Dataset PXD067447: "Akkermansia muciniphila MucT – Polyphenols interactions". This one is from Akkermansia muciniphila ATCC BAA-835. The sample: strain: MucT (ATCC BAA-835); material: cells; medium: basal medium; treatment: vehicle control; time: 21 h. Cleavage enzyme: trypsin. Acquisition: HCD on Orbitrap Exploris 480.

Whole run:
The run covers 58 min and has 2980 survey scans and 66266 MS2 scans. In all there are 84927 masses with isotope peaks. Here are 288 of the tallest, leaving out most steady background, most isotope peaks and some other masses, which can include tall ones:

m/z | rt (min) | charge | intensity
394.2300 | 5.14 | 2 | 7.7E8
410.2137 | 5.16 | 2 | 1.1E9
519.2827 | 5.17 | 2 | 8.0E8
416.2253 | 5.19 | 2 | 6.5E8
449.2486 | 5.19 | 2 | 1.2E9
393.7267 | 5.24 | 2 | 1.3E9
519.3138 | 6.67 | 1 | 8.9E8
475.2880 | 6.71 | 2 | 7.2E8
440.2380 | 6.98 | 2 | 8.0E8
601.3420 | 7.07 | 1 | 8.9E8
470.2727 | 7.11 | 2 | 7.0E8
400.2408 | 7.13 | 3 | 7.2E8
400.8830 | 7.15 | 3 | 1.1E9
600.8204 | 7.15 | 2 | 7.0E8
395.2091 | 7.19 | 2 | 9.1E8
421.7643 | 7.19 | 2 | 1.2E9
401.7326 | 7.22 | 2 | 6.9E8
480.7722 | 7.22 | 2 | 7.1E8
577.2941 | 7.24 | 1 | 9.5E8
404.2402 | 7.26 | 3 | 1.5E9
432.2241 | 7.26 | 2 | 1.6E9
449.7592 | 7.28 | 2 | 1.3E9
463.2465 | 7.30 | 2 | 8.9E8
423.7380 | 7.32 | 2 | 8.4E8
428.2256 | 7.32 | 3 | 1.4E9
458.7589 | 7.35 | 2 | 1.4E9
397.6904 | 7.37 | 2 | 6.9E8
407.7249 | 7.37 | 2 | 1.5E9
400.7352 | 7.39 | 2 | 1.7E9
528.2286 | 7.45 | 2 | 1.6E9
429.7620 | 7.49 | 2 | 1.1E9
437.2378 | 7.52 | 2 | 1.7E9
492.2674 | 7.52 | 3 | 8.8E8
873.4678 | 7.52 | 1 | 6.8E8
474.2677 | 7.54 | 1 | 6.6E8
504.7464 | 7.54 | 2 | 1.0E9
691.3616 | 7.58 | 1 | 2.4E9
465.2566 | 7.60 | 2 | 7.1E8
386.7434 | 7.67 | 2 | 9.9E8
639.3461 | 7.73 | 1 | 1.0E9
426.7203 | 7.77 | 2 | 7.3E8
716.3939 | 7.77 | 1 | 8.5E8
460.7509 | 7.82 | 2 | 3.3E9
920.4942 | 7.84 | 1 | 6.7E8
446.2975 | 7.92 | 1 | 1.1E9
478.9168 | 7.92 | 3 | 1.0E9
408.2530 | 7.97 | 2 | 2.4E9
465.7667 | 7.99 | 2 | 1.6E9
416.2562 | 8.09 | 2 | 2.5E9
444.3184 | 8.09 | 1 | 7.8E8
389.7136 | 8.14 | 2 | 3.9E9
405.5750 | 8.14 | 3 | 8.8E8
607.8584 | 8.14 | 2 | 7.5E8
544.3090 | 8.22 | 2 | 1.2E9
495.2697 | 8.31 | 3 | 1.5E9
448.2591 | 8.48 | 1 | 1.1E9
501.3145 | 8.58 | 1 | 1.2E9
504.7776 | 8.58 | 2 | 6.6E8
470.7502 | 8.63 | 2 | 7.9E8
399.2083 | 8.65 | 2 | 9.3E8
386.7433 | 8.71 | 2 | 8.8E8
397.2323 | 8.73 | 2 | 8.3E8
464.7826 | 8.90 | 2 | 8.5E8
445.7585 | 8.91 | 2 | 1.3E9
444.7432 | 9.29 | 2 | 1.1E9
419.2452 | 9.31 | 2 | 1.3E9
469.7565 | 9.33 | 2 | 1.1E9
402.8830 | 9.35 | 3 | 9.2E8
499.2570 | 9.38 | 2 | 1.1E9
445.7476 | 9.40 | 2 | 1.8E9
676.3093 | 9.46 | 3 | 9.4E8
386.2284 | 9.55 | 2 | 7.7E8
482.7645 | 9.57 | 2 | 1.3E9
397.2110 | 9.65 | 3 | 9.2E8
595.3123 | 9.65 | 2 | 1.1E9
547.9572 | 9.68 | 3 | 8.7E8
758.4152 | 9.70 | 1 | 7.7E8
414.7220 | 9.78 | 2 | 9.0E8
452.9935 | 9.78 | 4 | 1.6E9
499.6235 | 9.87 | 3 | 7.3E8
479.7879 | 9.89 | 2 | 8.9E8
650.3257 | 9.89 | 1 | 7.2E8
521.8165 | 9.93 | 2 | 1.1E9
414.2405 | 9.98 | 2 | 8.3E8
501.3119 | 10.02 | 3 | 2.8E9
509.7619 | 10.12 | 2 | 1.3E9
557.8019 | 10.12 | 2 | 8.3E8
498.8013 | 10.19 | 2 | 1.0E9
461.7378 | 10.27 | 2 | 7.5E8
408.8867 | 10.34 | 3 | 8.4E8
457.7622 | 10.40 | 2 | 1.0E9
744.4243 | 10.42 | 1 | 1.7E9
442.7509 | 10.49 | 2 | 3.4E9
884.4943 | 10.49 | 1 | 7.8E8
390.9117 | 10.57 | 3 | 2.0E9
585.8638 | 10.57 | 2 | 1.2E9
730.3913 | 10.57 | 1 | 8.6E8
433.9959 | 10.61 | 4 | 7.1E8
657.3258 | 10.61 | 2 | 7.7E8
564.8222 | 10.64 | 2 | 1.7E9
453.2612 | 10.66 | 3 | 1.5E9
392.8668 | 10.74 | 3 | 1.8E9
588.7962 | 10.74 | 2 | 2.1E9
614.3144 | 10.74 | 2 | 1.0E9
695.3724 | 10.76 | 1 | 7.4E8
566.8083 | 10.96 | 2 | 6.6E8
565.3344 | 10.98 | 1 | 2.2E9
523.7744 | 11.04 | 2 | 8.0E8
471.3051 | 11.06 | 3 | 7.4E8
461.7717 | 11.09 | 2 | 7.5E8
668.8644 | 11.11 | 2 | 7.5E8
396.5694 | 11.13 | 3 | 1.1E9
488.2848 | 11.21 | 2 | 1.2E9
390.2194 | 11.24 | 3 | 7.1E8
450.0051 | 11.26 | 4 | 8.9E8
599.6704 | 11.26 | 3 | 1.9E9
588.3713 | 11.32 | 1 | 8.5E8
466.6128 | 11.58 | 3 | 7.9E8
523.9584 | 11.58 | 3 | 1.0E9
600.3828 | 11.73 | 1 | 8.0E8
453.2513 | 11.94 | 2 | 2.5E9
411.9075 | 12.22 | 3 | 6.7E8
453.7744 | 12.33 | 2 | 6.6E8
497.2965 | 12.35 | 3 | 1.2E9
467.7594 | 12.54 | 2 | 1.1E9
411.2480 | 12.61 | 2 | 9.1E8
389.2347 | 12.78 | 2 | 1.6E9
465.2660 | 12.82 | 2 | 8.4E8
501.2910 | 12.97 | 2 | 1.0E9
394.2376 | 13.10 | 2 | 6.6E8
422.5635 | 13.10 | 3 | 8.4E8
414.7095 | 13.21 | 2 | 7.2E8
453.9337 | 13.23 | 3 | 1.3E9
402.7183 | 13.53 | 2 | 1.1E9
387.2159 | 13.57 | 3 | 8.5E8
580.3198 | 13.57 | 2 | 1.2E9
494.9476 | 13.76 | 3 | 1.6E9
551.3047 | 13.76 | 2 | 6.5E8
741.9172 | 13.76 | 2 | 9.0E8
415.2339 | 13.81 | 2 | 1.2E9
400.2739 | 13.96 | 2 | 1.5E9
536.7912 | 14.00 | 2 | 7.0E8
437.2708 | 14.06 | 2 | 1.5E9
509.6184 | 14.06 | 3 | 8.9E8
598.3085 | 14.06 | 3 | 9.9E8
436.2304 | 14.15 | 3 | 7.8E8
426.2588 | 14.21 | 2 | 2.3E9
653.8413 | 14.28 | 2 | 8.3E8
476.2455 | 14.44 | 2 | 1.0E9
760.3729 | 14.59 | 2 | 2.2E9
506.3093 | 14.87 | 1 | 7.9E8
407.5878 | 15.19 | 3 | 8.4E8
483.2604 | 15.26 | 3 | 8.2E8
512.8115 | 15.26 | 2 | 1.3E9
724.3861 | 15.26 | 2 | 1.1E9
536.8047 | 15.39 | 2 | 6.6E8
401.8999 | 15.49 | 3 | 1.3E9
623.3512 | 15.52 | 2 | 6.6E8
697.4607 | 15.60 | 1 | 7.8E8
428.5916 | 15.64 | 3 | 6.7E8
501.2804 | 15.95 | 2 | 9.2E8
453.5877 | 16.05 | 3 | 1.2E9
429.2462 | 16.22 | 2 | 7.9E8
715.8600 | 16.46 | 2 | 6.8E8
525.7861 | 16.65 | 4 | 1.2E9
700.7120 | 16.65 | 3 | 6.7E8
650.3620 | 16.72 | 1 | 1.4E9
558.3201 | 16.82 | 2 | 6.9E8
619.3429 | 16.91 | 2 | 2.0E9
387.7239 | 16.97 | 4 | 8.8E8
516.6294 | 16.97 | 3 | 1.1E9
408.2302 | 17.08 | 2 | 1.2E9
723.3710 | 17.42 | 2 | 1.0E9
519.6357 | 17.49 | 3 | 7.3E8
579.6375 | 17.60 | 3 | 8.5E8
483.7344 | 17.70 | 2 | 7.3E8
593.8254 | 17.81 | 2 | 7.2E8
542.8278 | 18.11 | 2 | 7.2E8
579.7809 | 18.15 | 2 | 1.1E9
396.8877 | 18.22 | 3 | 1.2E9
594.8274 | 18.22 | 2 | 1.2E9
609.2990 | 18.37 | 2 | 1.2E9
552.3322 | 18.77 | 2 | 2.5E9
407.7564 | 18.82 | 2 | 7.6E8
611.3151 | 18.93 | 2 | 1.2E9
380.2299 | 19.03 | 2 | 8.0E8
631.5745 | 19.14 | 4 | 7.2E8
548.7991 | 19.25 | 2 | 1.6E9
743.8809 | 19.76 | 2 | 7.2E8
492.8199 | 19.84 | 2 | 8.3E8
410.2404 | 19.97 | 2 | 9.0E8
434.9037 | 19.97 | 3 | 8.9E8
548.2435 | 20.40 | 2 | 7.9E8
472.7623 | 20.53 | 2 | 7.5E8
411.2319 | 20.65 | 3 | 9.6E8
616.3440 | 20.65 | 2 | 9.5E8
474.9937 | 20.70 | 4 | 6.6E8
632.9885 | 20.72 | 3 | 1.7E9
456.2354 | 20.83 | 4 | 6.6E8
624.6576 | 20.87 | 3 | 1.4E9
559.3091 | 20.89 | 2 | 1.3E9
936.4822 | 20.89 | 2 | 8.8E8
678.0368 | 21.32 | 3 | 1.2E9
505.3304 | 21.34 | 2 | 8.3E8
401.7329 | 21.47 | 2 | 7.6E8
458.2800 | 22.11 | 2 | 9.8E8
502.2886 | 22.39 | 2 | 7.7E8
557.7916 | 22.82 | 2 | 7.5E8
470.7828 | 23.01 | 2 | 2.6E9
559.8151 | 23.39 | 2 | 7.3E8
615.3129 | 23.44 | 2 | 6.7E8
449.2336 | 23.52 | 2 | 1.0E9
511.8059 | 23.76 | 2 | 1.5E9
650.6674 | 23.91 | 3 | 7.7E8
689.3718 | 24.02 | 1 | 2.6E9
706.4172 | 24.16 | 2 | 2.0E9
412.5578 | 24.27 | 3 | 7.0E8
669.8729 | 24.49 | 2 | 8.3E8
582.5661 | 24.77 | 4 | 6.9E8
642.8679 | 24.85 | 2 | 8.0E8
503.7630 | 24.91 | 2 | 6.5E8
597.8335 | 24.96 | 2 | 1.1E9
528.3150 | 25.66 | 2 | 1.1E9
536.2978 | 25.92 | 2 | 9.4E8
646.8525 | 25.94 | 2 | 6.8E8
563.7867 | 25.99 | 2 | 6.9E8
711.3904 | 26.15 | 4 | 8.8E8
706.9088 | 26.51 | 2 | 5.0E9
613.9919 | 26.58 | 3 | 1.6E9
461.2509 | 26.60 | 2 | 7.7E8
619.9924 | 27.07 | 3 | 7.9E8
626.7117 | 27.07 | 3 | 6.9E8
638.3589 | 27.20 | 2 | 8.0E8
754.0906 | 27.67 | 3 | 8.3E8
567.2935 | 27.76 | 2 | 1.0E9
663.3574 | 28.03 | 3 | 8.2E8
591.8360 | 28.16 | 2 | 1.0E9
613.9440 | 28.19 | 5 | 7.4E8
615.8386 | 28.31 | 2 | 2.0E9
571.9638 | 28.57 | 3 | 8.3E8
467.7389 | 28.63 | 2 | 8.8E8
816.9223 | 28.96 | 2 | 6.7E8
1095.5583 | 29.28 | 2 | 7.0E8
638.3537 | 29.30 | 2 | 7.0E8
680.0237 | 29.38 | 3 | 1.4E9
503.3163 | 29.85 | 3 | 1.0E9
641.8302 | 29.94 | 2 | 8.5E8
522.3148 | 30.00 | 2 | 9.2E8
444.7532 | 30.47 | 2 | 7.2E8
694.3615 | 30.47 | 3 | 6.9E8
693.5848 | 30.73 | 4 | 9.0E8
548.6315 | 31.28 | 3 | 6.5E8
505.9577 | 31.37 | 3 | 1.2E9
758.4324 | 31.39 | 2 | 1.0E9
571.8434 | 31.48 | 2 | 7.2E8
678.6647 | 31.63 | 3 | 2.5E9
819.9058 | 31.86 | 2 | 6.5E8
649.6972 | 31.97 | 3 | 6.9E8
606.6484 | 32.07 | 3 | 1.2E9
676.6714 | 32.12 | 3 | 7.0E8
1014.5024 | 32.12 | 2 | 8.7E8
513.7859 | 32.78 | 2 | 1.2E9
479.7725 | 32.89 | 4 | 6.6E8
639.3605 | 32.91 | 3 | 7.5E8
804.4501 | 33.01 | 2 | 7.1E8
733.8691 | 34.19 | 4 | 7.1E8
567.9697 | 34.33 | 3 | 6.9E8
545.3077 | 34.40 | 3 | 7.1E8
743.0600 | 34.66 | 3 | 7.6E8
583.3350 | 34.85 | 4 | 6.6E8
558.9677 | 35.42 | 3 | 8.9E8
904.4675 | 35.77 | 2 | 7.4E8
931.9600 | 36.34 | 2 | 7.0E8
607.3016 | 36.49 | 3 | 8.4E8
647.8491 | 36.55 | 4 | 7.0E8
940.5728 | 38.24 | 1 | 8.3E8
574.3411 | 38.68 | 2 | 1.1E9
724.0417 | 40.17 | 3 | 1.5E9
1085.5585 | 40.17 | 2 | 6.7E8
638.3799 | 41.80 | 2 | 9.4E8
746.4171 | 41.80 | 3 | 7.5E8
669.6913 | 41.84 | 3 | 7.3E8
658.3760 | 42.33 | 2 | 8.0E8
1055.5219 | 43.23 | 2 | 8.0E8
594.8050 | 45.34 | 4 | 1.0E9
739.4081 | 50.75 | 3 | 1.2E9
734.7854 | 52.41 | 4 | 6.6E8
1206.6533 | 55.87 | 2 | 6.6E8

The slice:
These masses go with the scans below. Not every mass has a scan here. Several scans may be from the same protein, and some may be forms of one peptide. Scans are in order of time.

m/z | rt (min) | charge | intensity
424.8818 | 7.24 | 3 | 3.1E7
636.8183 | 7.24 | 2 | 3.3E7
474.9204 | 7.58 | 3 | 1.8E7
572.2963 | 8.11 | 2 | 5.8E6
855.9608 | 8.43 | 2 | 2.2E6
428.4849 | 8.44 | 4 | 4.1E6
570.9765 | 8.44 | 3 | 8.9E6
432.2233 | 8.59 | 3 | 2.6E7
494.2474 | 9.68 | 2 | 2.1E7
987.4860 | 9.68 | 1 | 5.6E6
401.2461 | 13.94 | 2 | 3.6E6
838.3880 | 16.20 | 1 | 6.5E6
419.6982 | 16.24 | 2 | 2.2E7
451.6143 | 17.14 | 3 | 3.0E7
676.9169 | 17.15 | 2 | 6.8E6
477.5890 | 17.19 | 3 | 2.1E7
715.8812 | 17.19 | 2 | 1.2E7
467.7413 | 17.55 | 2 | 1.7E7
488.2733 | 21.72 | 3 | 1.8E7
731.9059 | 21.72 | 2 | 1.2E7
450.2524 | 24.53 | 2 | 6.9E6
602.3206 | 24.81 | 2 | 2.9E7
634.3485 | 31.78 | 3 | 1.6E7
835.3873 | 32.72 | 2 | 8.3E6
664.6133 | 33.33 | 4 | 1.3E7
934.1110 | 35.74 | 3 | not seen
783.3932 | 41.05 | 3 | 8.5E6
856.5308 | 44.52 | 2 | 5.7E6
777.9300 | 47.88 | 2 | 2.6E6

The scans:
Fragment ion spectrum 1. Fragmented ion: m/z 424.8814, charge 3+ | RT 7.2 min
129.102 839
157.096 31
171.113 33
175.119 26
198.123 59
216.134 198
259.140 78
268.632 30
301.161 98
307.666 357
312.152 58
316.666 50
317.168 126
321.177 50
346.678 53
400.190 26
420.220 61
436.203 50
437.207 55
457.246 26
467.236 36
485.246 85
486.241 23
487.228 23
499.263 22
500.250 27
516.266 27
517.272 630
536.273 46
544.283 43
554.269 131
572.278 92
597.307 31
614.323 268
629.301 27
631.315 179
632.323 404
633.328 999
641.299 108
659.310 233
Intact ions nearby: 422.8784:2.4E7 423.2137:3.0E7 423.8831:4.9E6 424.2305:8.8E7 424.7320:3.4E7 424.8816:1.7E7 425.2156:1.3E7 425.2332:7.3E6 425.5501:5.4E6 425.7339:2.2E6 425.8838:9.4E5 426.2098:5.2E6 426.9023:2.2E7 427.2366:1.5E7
Fragment annotation:
- 175.119: y1+ +R
- 420.220: y4+ +SSA
- 517.272: y5+ +P
- 259.140: y5++
- 614.323: y6+ +P
- 307.666: y6++
- 301.161: b3+ +RSG
- 485.246: b5+ +PS
- 572.278: b6+ +S
- 659.310: b7+ +S
- 499.263: y5-H2O+
- 500.250: y5-NH3+
- 467.236: b5-H2O+
- 554.269: b6-H2O+
- 641.299: b7-H2O+
- 544.283: a6+
- 631.315: a7+
Best match: RSGPSSSPPSSAR
Posterior probability: 0.99

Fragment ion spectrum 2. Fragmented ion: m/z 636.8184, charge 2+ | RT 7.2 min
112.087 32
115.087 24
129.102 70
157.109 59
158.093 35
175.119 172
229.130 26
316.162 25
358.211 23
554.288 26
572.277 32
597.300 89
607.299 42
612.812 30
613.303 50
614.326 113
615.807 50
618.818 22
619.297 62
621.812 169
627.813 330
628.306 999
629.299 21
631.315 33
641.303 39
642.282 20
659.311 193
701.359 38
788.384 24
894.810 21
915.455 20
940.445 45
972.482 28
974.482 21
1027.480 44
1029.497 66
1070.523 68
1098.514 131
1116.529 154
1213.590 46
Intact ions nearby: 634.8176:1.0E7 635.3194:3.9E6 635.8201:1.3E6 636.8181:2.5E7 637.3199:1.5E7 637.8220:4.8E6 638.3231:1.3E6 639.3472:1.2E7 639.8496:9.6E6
The same neutral mass as scan 1, in a different charge state and at about the same time. Shared peaks include scan 1's b6+, b7+, y1+ and y6+.
Fragment annotation:
- 175.119: y1+ +R
- 614.326: y6+
- 701.359: y7+ +S
- 788.384: y8+ +S
- 972.482: y10+ +PS
- 1029.497: y11+ +G
- 1116.529: y12+ +S
- 572.277: b6+
- 659.311: b7+ +S
- 940.445: b10+ +PPS
- 1027.480: b11+ +S
- 1098.514: b12+ +A
- 157.109: y1-H2O+
- 158.093: y1-NH3+
- 229.130: y2-NH3+
- 316.162: y3-NH3+
- 597.300: y6-NH3+
- 641.303: b7-H2O+
- 642.282: b7-NH3+
- 631.315: a7+
- 1070.523: a12+
- 627.813: prec-H2O++
- 628.306: prec-NH3++
- 112.087: imm R-NH3
Best match: RSGPSSSPPSSAR
Posterior probability: 0.99

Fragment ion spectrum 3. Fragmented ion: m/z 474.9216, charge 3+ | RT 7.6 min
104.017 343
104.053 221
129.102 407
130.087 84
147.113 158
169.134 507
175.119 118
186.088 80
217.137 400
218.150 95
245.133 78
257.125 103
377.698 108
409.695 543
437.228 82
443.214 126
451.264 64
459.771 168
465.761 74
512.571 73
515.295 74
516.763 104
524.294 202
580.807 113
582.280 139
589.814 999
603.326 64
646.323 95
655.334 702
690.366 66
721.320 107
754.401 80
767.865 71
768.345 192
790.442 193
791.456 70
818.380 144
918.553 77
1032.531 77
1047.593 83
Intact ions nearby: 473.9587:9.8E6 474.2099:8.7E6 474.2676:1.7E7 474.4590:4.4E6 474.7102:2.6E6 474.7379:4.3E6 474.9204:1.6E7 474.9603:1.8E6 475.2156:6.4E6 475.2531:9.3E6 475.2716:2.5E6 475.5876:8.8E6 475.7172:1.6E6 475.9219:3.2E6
Fragment annotation:
- 147.113: y1+ +K
- 790.442: y6+
- 459.771: y7++ +K
- 1047.593: y8+ +E
- 524.294: y8++
- 589.814: y9++ +M
- 655.334: y10++ +M
- 437.228: y10+++
- 245.133: b2+ +LM
- 129.102: y1-H2O+
- 130.087: y1-NH3+
- 451.264: y7-NH3++
- 515.295: y8-H2O++
- 580.807: y9-H2O++
- 646.323: y10-H2O++
- 217.137: a2+
- 104.053: imm M
Best match: LMMEKTEREKK
Posterior probability: 0.99

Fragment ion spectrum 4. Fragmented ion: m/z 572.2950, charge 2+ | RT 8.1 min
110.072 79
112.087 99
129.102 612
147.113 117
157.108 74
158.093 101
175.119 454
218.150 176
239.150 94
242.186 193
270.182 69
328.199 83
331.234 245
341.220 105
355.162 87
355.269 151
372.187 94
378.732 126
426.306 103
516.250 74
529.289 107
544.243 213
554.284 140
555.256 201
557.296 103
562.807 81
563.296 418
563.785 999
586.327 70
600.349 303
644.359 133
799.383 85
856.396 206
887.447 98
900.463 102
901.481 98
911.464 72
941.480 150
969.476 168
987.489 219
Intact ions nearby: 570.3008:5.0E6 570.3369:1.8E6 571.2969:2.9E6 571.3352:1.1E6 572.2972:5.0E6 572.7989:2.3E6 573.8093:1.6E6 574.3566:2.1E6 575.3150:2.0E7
Fragment annotation:
- 175.119: y1+ +R
- 600.349: y6+
- 900.463: y9+ +GNE
- 987.489: y10+ +S
- 544.243: b5+
- 799.383: b8+ +PSA
- 856.396: b9+ +G
- 969.476: b10+ +I
- 157.108: y1-H2O+
- 158.093: y1-NH3+
- 328.199: y3-NH3+
- 941.480: a10+
- 563.296: prec-H2O++
- 563.785: prec-NH3++
- 112.087: imm R-NH3
Best match: RSGNEPSAGIR
Posterior probability: 0.90

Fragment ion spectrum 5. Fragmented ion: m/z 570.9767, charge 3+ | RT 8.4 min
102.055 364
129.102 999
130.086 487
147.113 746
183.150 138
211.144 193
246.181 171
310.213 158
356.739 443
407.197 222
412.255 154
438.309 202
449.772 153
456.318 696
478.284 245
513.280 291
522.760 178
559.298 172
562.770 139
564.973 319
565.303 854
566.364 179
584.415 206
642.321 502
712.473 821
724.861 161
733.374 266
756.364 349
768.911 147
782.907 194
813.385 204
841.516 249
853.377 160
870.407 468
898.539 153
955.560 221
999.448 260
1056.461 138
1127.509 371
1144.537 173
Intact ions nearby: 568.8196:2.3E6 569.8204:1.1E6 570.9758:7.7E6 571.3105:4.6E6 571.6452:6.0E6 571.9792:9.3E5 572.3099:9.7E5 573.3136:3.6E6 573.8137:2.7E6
Fragment annotation:
- 147.113: y1+ +K
- 246.181: y2+ +V
- 456.318: y4+ +PL
- 584.415: y5+ +K
- 712.473: y7+ +GA
- 356.739: y7++
- 841.516: y8+ +E
- 898.539: y9+ +G
- 449.772: y9++
- 955.560: y10+ +G
- 478.284: y10++
- 513.280: b4+
- 642.321: b5+ +E
- 756.364: b6+ +N
- 813.385: b7+ +G
- 407.197: b7++
- 870.407: b8+ +G
- 999.448: b9+ +E
- 1127.509: b11+ +GA
- 733.374: b14++ +KPL
- 782.907: b15++ +V
- 129.102: y1-H2O+
- 130.086: y1-NH3+
- 438.309: y4-H2O+
- 412.255: y8-H2O++
- 853.377: b8-NH3+
- 724.861: b14-NH3++
- 564.973: prec-H2O+++
- 565.303: prec-NH3+++
- 183.150: int. PL-CO
- 211.144: int. PL
- 310.213: int. PLV
- 102.055: imm E
Best match: VREQENGGEGAKPLVK
Posterior probability: 0.99

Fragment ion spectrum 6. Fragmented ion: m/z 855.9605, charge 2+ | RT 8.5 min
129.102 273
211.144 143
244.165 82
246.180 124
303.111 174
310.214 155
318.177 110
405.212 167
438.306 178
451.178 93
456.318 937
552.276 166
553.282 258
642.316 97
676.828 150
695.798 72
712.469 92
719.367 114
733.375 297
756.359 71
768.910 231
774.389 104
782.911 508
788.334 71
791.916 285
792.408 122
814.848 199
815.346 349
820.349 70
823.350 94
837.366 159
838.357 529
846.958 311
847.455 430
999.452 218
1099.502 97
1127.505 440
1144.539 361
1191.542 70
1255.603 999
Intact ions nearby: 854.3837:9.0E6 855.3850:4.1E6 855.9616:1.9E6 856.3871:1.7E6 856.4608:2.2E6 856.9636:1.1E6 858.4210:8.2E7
The same neutral mass as scan 5, in a different charge state and at about the same time. Shared peaks include scan 5's b6+, b9+, b11+, b14++, b15++, y2+, y4+ and y7+.
Fragment annotation:
- 246.180: y2+ +VK
- 456.318: y4+ +PL
- 712.469: y7+ +GAK
- 642.316: b5+
- 756.359: b6+ +N
- 999.452: b9+ +GGE
- 1127.505: b11+ +GA
- 1255.603: b12+ +K
- 676.828: b13++ +P
- 733.375: b14++ +L
- 782.911: b15++ +V
- 129.102: y1-H2O+
- 438.306: y4-H2O+
- 719.367: y14-H2O++
- 774.389: b15-NH3++
- 846.958: prec-H2O++
- 847.455: prec-NH3++
- 211.144: int. PL
- 310.214: int. PLV
Best match: VREQENGGEGAKPLVK
Posterior probability: 0.99

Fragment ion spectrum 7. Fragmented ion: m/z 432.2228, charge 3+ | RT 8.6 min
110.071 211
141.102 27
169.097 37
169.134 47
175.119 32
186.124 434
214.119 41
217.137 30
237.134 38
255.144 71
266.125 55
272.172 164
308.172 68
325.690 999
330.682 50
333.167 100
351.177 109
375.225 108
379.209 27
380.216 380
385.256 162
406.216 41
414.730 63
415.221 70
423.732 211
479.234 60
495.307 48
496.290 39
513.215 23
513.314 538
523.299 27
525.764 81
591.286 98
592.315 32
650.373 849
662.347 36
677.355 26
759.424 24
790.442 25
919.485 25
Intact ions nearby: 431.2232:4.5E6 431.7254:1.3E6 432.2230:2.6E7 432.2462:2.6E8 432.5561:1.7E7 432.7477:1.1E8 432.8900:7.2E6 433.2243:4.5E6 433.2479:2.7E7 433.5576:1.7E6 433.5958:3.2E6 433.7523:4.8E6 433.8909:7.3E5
Against scan 3, the neutral mass is about 128.10 Da lighter. Shifted by that mass, divided by the ion's charge: scan 3's y6+ to 662.347 (y5+ here), y8+ to 919.485 (y7+ here), y9++ to 525.764 (y8++ here), y10++ to 591.286 (y9++ here).
Fragment annotation:
- 662.347: y5+
- 790.442: y6+ +K
- 919.485: y7+ +E
- 525.764: y8++ +M
- 591.286: y9++ +M
- 217.137: a2+
Best match: LMMEKTEREK
Posterior probability: 0.90
Probably co-isolated: NVHQIPR [z=2] - y1+ 175.119, b2+ 214.119, y2+ 272.172, b3+ 351.177, y3+ 385.256, b4+ 479.234, y4+ 513.314, y5+ 650.373

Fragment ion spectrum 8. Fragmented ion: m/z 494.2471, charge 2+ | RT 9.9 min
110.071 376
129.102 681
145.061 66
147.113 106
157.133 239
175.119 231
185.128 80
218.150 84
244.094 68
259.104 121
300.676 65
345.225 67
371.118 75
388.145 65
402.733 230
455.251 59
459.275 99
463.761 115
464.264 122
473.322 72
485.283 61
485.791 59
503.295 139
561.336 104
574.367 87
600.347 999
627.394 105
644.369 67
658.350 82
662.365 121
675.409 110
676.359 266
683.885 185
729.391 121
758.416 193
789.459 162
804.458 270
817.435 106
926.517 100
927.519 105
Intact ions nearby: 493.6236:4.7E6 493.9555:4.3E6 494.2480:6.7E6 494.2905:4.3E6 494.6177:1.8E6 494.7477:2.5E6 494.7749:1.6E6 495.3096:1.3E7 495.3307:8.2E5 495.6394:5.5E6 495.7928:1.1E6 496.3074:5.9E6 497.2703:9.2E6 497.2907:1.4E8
Compared with scan 4, the neutral mass is about 156.10 Da lighter. Shared peaks include that scan's y1+ and y6+. Shifted by that mass: that scan's b5+ to 388.145 (b4+ here).
Fragment annotation:
- 175.119: y1+ +R
- 345.225: y3+ +GI
- 503.295: y5+ +SA
- 600.347: y6+ +P
- 300.676: y6++
- 729.391: y7+ +E
- 145.061: b2+ +SG
- 259.104: b3+ +N
- 388.145: b4+ +E
- 485.283: y5-H2O+
- 371.118: b4-NH3+
Best match: SGNEPSAGIR
Posterior probability: 0.99

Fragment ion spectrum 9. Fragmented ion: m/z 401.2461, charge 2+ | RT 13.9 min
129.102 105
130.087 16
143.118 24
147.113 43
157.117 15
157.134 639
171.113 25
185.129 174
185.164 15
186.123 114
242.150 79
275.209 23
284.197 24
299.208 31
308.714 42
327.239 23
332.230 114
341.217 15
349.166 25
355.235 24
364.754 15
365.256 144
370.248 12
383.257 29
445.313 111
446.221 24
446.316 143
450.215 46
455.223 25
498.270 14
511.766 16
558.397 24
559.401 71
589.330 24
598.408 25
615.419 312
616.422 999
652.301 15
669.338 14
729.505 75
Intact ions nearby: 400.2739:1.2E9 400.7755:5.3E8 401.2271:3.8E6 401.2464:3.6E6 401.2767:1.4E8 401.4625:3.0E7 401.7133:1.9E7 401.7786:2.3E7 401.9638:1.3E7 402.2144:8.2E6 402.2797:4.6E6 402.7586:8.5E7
Fragment annotation: no ion series assigned
Best match: no reliable match
Seems to contain ions of: ALGLIGKK [z=2] - y1+ 147.113, b2+ 185.129, b3+ 242.150, y2+ 275.209, y3+ 332.230, b4+ 355.235, y4+ 445.313, y5+ 558.397, y6+ 615.419

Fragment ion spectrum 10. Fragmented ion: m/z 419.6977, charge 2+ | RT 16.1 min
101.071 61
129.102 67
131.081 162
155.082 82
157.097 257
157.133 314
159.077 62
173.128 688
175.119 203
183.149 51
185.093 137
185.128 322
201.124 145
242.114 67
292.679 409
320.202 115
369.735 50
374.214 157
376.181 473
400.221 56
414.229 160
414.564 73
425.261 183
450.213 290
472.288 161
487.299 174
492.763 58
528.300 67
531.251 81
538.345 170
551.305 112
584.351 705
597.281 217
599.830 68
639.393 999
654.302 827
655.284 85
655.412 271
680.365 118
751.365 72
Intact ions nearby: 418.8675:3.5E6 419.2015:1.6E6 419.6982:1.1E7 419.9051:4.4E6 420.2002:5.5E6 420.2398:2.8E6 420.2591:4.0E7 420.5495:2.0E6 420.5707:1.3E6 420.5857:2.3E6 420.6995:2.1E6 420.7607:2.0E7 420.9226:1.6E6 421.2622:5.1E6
Fragment annotation:
- 175.119: y1+ +R
- 450.213: y4+ +SGM
- 597.281: y5+ +F
- 654.302: y6+ +G
- 376.181: y7++ +P
- 185.093: b2+ +SP
- 242.114: b3+ +G
- 157.097: a2+
Best match: SPGFSGMR
Posterior probability: 0.99

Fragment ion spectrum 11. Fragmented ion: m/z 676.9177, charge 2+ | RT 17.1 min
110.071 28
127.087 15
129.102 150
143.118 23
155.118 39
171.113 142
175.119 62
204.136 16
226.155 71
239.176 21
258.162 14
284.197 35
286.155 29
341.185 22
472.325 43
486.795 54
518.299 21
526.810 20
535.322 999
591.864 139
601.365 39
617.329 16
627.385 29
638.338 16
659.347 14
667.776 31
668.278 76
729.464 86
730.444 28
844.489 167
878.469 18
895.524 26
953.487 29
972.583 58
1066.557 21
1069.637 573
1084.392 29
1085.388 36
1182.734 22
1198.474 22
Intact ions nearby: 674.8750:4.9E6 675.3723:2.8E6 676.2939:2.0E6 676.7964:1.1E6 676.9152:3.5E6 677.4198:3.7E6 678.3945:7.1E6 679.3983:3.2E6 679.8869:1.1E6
Fragment annotation:
- 175.119: y1+ +R
- 472.325: y4+ +ALI
- 601.365: y5+ +E
- 729.464: y6+ +K
- 844.489: y7+ +D
- 972.583: y8+ +K
- 486.795: y8++
- 1069.637: y9+ +P
- 535.322: y9++
- 591.864: y10++ +I
- 627.385: y11++ +A
- 171.113: b2+ +VA
- 284.197: b3+ +I
- 526.810: y9-NH3++
- 143.118: a2+
- 226.155: int. PK
- 341.185: int. PKD
Best match: VAIPKDKEALIR
Posterior probability: 0.99

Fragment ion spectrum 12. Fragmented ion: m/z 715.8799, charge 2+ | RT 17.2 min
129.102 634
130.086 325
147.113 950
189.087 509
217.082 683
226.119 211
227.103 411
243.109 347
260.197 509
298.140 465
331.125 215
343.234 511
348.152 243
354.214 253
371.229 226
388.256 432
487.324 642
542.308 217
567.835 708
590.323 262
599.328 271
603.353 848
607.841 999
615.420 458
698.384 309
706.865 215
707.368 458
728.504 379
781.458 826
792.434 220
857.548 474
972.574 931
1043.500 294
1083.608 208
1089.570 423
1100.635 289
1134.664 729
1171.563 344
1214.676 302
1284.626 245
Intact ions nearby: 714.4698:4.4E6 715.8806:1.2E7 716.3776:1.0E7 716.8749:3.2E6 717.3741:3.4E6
Fragment annotation:
- 147.113: y1+ +K
- 260.197: y2+ +I
- 388.256: y3+ +Q
- 487.324: y4+ +V
- 615.420: y5+ +K
- 728.504: y6+ +L
- 857.548: y7+ +E
- 972.574: y8+ +D
- 1100.635: y9+ +Q
- 1214.676: y10+ +N
- 607.841: y10++
- 217.082: b2+ +SE
- 331.125: b3+ +N
- 1043.500: b9+
- 1171.563: b10+ +Q
- 129.102: y1-H2O+
- 130.086: y1-NH3+
- 371.229: y3-NH3+
- 1083.608: y9-NH3+
- 542.308: y9-NH3++
- 599.328: y10-NH3++
- 189.087: a2+
- 707.368: prec-NH3++
- 243.109: int. NQ
Best match: SENQDELKVQIK
Posterior probability: 0.99

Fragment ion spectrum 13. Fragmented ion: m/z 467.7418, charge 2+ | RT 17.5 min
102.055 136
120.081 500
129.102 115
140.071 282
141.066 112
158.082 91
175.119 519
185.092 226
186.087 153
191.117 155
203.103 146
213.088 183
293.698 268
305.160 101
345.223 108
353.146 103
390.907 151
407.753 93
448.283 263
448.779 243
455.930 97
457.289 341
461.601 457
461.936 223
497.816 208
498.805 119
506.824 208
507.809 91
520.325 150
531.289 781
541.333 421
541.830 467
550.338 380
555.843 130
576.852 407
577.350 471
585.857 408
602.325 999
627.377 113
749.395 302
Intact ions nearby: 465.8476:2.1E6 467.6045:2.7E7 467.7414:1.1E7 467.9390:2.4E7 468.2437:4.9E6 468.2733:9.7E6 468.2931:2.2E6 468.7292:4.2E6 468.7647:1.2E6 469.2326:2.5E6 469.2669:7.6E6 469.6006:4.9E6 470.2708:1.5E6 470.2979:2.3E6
Fragment annotation:
- 175.119: y1+ +R
- 345.223: y3+ +GI
- 531.289: y5+ +GE
- 602.325: y6+ +A
- 749.395: y7+ +F
- 186.087: b3+ +GGA
- 102.055: imm E
- 120.081: imm F
Best match: GGAFAGEGIR
Posterior probability: 0.99

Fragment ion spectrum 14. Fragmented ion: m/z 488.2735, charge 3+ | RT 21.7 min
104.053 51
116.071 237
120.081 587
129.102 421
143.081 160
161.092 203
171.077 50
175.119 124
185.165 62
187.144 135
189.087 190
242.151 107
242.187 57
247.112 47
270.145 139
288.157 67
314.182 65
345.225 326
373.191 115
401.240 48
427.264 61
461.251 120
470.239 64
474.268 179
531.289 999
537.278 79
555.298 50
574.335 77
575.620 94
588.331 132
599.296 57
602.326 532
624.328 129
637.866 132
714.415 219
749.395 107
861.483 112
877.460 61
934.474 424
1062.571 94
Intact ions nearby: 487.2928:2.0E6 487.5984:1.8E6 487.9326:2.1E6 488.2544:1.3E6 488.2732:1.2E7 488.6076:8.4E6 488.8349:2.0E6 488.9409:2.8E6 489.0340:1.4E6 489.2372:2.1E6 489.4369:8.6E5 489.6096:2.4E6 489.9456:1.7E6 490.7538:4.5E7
Relative to scan 13, this peptide measures about 528.33 Da heavier. Recurring here: that scan's y1+, y3+, y5+, y6+ and y7+. Shifted by that mass: scan 13's b3+ to 714.415 (b8+ here).
Fragment annotation:
- 175.119: y1+ +R
- 345.225: y3+ +GI
- 474.268: y4+ +E
- 531.289: y5+ +G
- 602.326: y6+ +A
- 749.395: y7+ +F
- 877.460: y9+ +GA
- 934.474: y10+ +G
- 1062.571: y11+ +K
- 588.331: y12++ +L
- 637.866: y13++ +V
- 189.087: b2+ +ST
- 288.157: b3+ +V
- 401.240: b4+ +L
- 714.415: b8+
- 861.483: b9+ +F
- 171.077: b2-H2O+
- 270.145: b3-H2O+
- 161.092: a2+
- 242.187: int. LK
- 314.182: int. KGGA
- 120.081: imm F
Best match: STVLKGGAFAGEGIR
Posterior probability: 0.99

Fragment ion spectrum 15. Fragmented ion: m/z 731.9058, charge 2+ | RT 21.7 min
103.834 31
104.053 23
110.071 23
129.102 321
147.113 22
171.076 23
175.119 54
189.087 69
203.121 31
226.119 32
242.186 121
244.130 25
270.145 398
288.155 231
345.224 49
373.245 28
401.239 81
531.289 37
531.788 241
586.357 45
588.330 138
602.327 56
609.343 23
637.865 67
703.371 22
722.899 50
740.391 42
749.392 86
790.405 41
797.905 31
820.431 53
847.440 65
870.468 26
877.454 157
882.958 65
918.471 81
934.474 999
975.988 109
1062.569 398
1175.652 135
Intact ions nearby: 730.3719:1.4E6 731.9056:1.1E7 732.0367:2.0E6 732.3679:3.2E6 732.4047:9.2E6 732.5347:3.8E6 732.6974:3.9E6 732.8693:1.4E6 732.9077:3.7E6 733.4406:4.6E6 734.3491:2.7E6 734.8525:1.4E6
The same neutral mass as scan 14, in a different charge state and at about the same time. The peaks in common include scan 14's y5+, y6+, y7+, y9+, y10+, y11+, y12++ and y13++.
Fragment annotation:
- 175.119: y1+ +R
- 345.224: y3+ +GI
- 531.289: y5+ +GE
- 602.327: y6+ +A
- 749.392: y7+ +F
- 820.431: y8+ +A
- 877.454: y9+ +G
- 934.474: y10+ +G
- 1062.569: y11+ +K
- 531.788: y11++
- 1175.652: y12+ +L
- 588.330: y12++
- 637.865: y13++ +V
- 189.087: b2+ +ST
- 288.155: b3+ +V
- 401.239: b4+ +L
- 586.357: b6+ +KG
- 171.076: b2-H2O+
- 270.145: b3-H2O+
- 373.245: a4+
- 722.899: prec-H2O++
- 242.186: int. LK
Best match: STVLKGGAFAGEGIR
Posterior probability: 0.99

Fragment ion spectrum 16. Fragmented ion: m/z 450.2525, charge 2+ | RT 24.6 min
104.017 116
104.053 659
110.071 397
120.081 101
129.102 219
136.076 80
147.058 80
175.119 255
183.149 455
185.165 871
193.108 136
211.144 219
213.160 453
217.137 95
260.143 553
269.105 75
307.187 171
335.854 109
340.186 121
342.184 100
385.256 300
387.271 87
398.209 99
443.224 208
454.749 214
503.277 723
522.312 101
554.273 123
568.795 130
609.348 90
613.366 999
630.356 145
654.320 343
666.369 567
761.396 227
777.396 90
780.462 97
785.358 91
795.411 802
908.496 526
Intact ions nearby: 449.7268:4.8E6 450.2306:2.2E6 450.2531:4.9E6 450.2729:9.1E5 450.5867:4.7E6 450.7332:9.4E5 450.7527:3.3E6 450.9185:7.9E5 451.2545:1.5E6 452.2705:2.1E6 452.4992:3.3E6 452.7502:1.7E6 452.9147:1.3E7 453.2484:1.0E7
Fragment annotation:
- 175.119: y1+ +R
- 613.366: y5+
- 307.187: y5++
Best match: QGTPLDLR
Posterior probability: 0.50
Other possibilities: anything else - 0.50

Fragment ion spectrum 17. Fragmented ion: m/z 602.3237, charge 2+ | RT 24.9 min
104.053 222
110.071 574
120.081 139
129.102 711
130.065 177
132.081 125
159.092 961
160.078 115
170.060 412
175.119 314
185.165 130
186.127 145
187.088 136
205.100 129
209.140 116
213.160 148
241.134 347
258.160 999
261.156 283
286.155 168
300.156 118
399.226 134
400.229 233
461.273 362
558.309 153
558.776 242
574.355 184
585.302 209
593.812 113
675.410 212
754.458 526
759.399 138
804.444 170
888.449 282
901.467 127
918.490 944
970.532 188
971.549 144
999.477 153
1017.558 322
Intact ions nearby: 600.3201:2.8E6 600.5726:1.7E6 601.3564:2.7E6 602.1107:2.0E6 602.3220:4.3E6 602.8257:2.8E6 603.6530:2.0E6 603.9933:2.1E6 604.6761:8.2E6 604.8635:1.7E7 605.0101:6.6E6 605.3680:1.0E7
Fragment annotation:
- 261.156: y2+ +NK
- 461.273: y4+ +SI
- 574.355: y5+ +I
- 675.410: y6+ +T
- 804.444: y7+ +E
- 918.490: y8+ +N
- 1017.558: y9+ +V
- 286.155: b2+ +WV
- 129.102: y1-H2O+
- 901.467: y8-NH3+
- 258.160: a2+
- 593.812: prec-NH3++
- 159.092: imm W
Best match: WVNETISINK
Posterior probability: 0.99

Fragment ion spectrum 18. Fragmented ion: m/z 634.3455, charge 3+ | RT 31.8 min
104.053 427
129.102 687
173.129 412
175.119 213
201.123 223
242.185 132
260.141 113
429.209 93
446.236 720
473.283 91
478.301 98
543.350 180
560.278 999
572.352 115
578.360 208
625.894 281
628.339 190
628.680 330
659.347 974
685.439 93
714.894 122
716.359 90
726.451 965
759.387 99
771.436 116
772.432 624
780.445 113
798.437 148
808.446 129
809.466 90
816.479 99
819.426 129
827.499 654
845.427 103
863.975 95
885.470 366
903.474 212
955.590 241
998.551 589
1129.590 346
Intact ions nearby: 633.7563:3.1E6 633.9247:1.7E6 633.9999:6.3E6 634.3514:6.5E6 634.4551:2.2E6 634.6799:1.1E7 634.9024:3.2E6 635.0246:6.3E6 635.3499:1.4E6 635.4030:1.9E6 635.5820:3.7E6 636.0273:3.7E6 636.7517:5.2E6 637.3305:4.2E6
Fragment annotation:
- 175.119: y1+ +R
- 446.236: y4+ +PSS
- 560.278: y5+ +N
- 659.347: y6+ +V
- 772.432: y7+ +L
- 903.474: y8+ +M
- 201.123: b2+ +TV
- 885.470: b9+
- 998.551: b10+ +L
- 1129.590: b11+ +M
- 429.209: y4-NH3+
- 173.129: a2+
- 628.339: prec-H2O+++
- 242.185: int. LK
- 104.053: imm M
Best match: TVGLKVGDDLMLVNPSSR
Posterior probability: 0.90

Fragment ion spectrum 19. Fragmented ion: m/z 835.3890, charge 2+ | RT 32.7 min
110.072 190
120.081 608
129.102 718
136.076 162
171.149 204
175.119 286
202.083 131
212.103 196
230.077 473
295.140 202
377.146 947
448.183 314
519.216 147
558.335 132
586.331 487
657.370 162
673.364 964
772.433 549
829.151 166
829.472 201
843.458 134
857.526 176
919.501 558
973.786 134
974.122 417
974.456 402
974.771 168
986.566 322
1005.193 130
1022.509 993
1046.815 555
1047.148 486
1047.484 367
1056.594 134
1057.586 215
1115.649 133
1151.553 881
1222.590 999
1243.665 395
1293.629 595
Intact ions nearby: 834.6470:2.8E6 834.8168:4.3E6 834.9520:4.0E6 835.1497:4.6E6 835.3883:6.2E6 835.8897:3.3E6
Fragment annotation:
- 175.119: y1+ +R
- 586.331: y5+
- 673.364: y6+ +S
- 772.433: y7+ +V
- 919.501: y8+ +F
- 1022.509: y9+ +C
- 1151.553: y10+ +E
- 1222.590: y11+ +A
- 1293.629: y12+ +A
- 230.077: b2+ +ND
- 377.146: b3+ +F
- 448.183: b4+ +A
- 519.216: b5+ +A
- 202.083: a2+
- 212.103: int. PN
- 120.081: imm F
Best match: NDFAAECFVSPNTVR
Posterior probability: 0.99

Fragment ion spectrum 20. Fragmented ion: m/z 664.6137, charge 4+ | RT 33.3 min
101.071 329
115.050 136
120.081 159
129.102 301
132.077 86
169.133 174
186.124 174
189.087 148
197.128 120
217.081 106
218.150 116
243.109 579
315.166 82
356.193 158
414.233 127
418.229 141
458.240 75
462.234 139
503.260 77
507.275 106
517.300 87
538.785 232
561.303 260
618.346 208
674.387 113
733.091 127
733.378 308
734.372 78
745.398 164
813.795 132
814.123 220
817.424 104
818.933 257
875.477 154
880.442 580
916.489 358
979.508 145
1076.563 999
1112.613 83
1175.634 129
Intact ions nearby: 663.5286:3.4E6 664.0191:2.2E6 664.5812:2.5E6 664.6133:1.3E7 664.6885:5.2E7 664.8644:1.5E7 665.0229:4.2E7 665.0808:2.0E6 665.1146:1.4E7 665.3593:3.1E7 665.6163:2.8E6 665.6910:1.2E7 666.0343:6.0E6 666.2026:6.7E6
Fragment annotation:
- 745.398: y6+
- 733.091: y18+++
- 813.795: y20+++ +NQ
- 217.081: b2+ +SE
- 733.378: b13-H2O++
- 189.087: a2+
- 101.071: imm Q
- 814.123: y20+++ 13C
Best match: SENQDELKVQIKAWLKQQNISR
Posterior probability: 0.60
Other possibilities: anything else - 0.40
Probably co-isolated: GGQLFEGKVPVFDTVAEAK [z=3] - b2+ 115.050, y2+ 218.150, b3+ 243.109, b4+ 356.193, y4+ 418.229, b5+ 503.260, y5+ 517.300, y6+ 618.346, b8+ 817.424, y8+ 880.442, b9+ 916.489, y9+ 979.508, y10+ 1076.563, b11+ 1112.613, y11+ 1175.634

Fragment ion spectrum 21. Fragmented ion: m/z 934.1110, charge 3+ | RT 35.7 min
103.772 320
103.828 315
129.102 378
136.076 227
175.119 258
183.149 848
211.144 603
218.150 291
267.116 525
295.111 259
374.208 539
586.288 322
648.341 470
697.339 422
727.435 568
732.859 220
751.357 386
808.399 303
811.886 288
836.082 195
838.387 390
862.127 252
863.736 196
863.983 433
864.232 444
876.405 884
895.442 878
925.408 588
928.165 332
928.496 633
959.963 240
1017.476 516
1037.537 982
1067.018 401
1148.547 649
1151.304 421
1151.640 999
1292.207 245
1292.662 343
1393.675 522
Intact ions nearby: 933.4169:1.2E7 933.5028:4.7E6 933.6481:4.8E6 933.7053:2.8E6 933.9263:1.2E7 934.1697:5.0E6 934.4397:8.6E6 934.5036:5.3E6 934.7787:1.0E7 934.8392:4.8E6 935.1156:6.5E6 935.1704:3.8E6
Fragment annotation:
- 175.119: y1+ +R
- 751.357: y7+
- 838.387: y8+ +S
- 1393.675: y13+
- 697.339: y13++
- 732.859: y14++ +A
- 895.442: y17++ +PDI
- 959.963: y18++ +E
- 1017.476: y19++ +D
- 1067.018: y20++ +V
- 1148.547: y21++ +Y
- 836.082: y23+++ +PI
- 295.111: b2+ +MY
- 267.116: a2+
- 374.208: int. YPI
- 136.076: imm Y
Best match: MYPIYVDEPDIAPAQMKSPGFSGMR
Posterior probability: 0.90

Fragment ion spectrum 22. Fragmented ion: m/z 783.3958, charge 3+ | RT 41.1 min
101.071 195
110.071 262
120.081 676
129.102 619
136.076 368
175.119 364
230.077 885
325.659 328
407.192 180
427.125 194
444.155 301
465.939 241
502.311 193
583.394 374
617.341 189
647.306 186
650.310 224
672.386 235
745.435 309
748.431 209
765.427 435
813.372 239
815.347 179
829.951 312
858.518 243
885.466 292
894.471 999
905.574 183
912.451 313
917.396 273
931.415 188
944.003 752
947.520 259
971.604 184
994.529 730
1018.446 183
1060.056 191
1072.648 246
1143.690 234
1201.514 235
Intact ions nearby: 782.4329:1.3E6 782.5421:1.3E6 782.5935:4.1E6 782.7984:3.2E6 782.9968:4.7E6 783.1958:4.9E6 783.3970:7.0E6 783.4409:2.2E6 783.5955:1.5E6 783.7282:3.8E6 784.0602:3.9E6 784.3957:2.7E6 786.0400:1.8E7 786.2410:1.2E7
Fragment annotation:
- 175.119: y1+ +R
- 502.311: y4+ +AQK
- 617.341: y5+ +D
- 745.435: y6+ +K
- 858.518: y7+ +I
- 971.604: y8+ +L
- 1072.648: y9+ +T
- 1143.690: y10+ +A
- 672.386: y12++ +AE
- 765.427: y13++ +W
- 829.951: y14++ +E
- 894.471: y15++ +E
- 944.003: y16++ +V
- 994.529: y17++ +T
- 1060.056: y18++ +M
- 230.077: b2+ +DN
- 885.466: y15-H2O++
- 444.155: b4-H2O+
- 101.071: imm Q
Best match: DNMTVEEWAEATLIKDAQKR
Posterior probability: 0.90

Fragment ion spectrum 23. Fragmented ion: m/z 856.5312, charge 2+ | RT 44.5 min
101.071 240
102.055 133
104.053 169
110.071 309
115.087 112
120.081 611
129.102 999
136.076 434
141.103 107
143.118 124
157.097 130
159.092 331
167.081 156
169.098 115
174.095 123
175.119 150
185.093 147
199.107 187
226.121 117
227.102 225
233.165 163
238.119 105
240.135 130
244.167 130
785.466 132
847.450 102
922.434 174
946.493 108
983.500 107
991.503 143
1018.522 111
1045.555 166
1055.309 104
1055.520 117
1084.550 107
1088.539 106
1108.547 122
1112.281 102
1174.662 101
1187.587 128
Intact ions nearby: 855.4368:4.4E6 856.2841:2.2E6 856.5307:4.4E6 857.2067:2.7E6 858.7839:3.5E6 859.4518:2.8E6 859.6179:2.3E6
Fragment annotation: no ion series assigned
Best match: unidentified

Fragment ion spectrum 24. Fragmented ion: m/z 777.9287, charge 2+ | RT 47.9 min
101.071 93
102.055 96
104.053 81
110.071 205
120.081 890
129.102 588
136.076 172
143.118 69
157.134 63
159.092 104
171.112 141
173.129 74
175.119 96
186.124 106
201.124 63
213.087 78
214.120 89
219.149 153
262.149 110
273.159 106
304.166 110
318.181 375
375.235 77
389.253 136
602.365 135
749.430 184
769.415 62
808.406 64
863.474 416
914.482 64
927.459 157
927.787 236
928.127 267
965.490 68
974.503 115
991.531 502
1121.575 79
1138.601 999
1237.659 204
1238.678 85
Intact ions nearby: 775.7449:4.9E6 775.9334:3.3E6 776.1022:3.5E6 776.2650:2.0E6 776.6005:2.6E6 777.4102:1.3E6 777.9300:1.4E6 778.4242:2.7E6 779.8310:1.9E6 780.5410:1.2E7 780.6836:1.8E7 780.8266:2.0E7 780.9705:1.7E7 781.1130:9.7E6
Fragment annotation:
- 175.119: y1+ +R
- 262.149: y2+ +S
- 375.235: y3+ +L
- 602.365: y5+ +NL
- 749.430: y6+ +F
- 863.474: y7+ +N
- 991.531: y8+ +Q
- 1138.601: y9+ +F
- 1237.659: y10+ +V
- 171.112: b2+ +IG
- 318.181: b3+ +F
- 974.503: y8-NH3+
- 1121.575: y9-NH3+
- 143.118: a2+
- 769.415: prec-NH3++
- 173.129: int. LS-CO
- 201.124: int. LS
- 304.166: int. GFV
- 101.071: imm Q
- 120.081: imm F
Best match: IGFVFQNFNLLSR
Posterior probability: 0.99

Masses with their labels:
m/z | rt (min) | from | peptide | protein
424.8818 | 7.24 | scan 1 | RSGPSSSPPSSAR | Uncharacterized protein (B2UPS1)
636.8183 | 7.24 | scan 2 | RSGPSSSPPSSAR | Uncharacterized protein (B2UPS1)
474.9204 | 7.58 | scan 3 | LMMEKTEREKK | Uncharacterized protein (B2UPS1)
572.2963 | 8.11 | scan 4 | RSGNEPSAGIR | FtsX-like permease family protein (B2UMW7)
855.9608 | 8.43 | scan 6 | VREQENGGEGAKPLVK | FtsX-like permease family protein (B2UMW7)
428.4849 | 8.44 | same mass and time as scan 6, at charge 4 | VREQENGGEGAKPLVK | FtsX-like permease family protein (B2UMW7)
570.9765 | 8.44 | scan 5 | VREQENGGEGAKPLVK | FtsX-like permease family protein (B2UMW7)
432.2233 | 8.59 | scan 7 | LMMEKTEREK | Uncharacterized protein (B2UPS1)
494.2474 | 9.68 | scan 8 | SGNEPSAGIR | FtsX-like permease family protein (B2UMW7)
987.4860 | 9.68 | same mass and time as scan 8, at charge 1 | SGNEPSAGIR | FtsX-like permease family protein (B2UMW7)
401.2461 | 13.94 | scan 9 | unknown | -
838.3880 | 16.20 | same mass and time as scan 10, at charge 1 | SPGFSGMR | FtsX-like permease family protein (B2UMW7)
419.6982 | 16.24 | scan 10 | SPGFSGMR | FtsX-like permease family protein (B2UMW7)
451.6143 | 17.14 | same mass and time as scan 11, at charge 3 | VAIPKDKEALIR | Uncharacterized protein (B2UPS1)
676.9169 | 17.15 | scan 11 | VAIPKDKEALIR | Uncharacterized protein (B2UPS1)
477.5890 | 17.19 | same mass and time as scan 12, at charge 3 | SENQDELKVQIK | Uncharacterized protein (B2UPS1)
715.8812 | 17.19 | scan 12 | SENQDELKVQIK | Uncharacterized protein (B2UPS1)
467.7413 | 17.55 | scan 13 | GGAFAGEGIR | Flavodoxin-like domain-containing protein (B2UN11)
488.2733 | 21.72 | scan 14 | STVLKGGAFAGEGIR | Flavodoxin-like domain-containing protein (B2UN11)
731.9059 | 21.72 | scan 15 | STVLKGGAFAGEGIR | Flavodoxin-like domain-containing protein (B2UN11)
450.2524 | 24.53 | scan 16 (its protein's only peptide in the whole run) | QGTPLDLR (uncertain) | Alpha-2-macroglobulin family protein (A0A2N8HAL3), if the peptide is right (rests on one peptide)
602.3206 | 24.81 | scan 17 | WVNETISINK | Flavodoxin-like domain-containing protein (B2UN11)
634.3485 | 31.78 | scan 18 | TVGLKVGDDLMLVNPSSR | FtsX-like permease family protein (B2UMW7)
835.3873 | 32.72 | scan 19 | NDFAAECFVSPNTVR | Uncharacterized protein (B2UPS1)
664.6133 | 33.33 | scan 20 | SENQDELKVQIKAWLKQQNISR (uncertain) | Uncharacterized protein (B2UPS1), if the peptide is right
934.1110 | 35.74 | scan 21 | MYPIYVDEPDIAPAQMKSPGFSGMR | FtsX-like permease family protein (B2UMW7)
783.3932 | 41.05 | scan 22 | DNMTVEEWAEATLIKDAQKR | Uncharacterized protein (B2UPS1)
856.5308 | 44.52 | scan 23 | unknown | -
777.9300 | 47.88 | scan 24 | IGFVFQNFNLLSR | ABC transporter related (B2ULQ4)

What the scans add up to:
- Scans 1, 2, 3, 7, 11, 12, 19 and 22: 7 peptides of Uncharacterized protein (Amuc_2141, B2UPS1). These scans cover residues 2-13, 24-38, 44-66, 97-116 and 145-157 of its 162 residues. Scan 20 may belong here too.
- Scans 4, 5, 6, 8, 10, 18 and 21: 6 peptides of FtsX-like permease family protein (Amuc_0334, B2UMW7). These scans cover residues 575-599, 652-669, 672-682 and 771-786 of its 941 residues.
- Scans 13, 14, 15 and 17: 3 peptides of Flavodoxin-like domain-containing protein (Amuc_1804, B2UN11). These scans cover residues 146-160 and 169-178 of its 178 residues.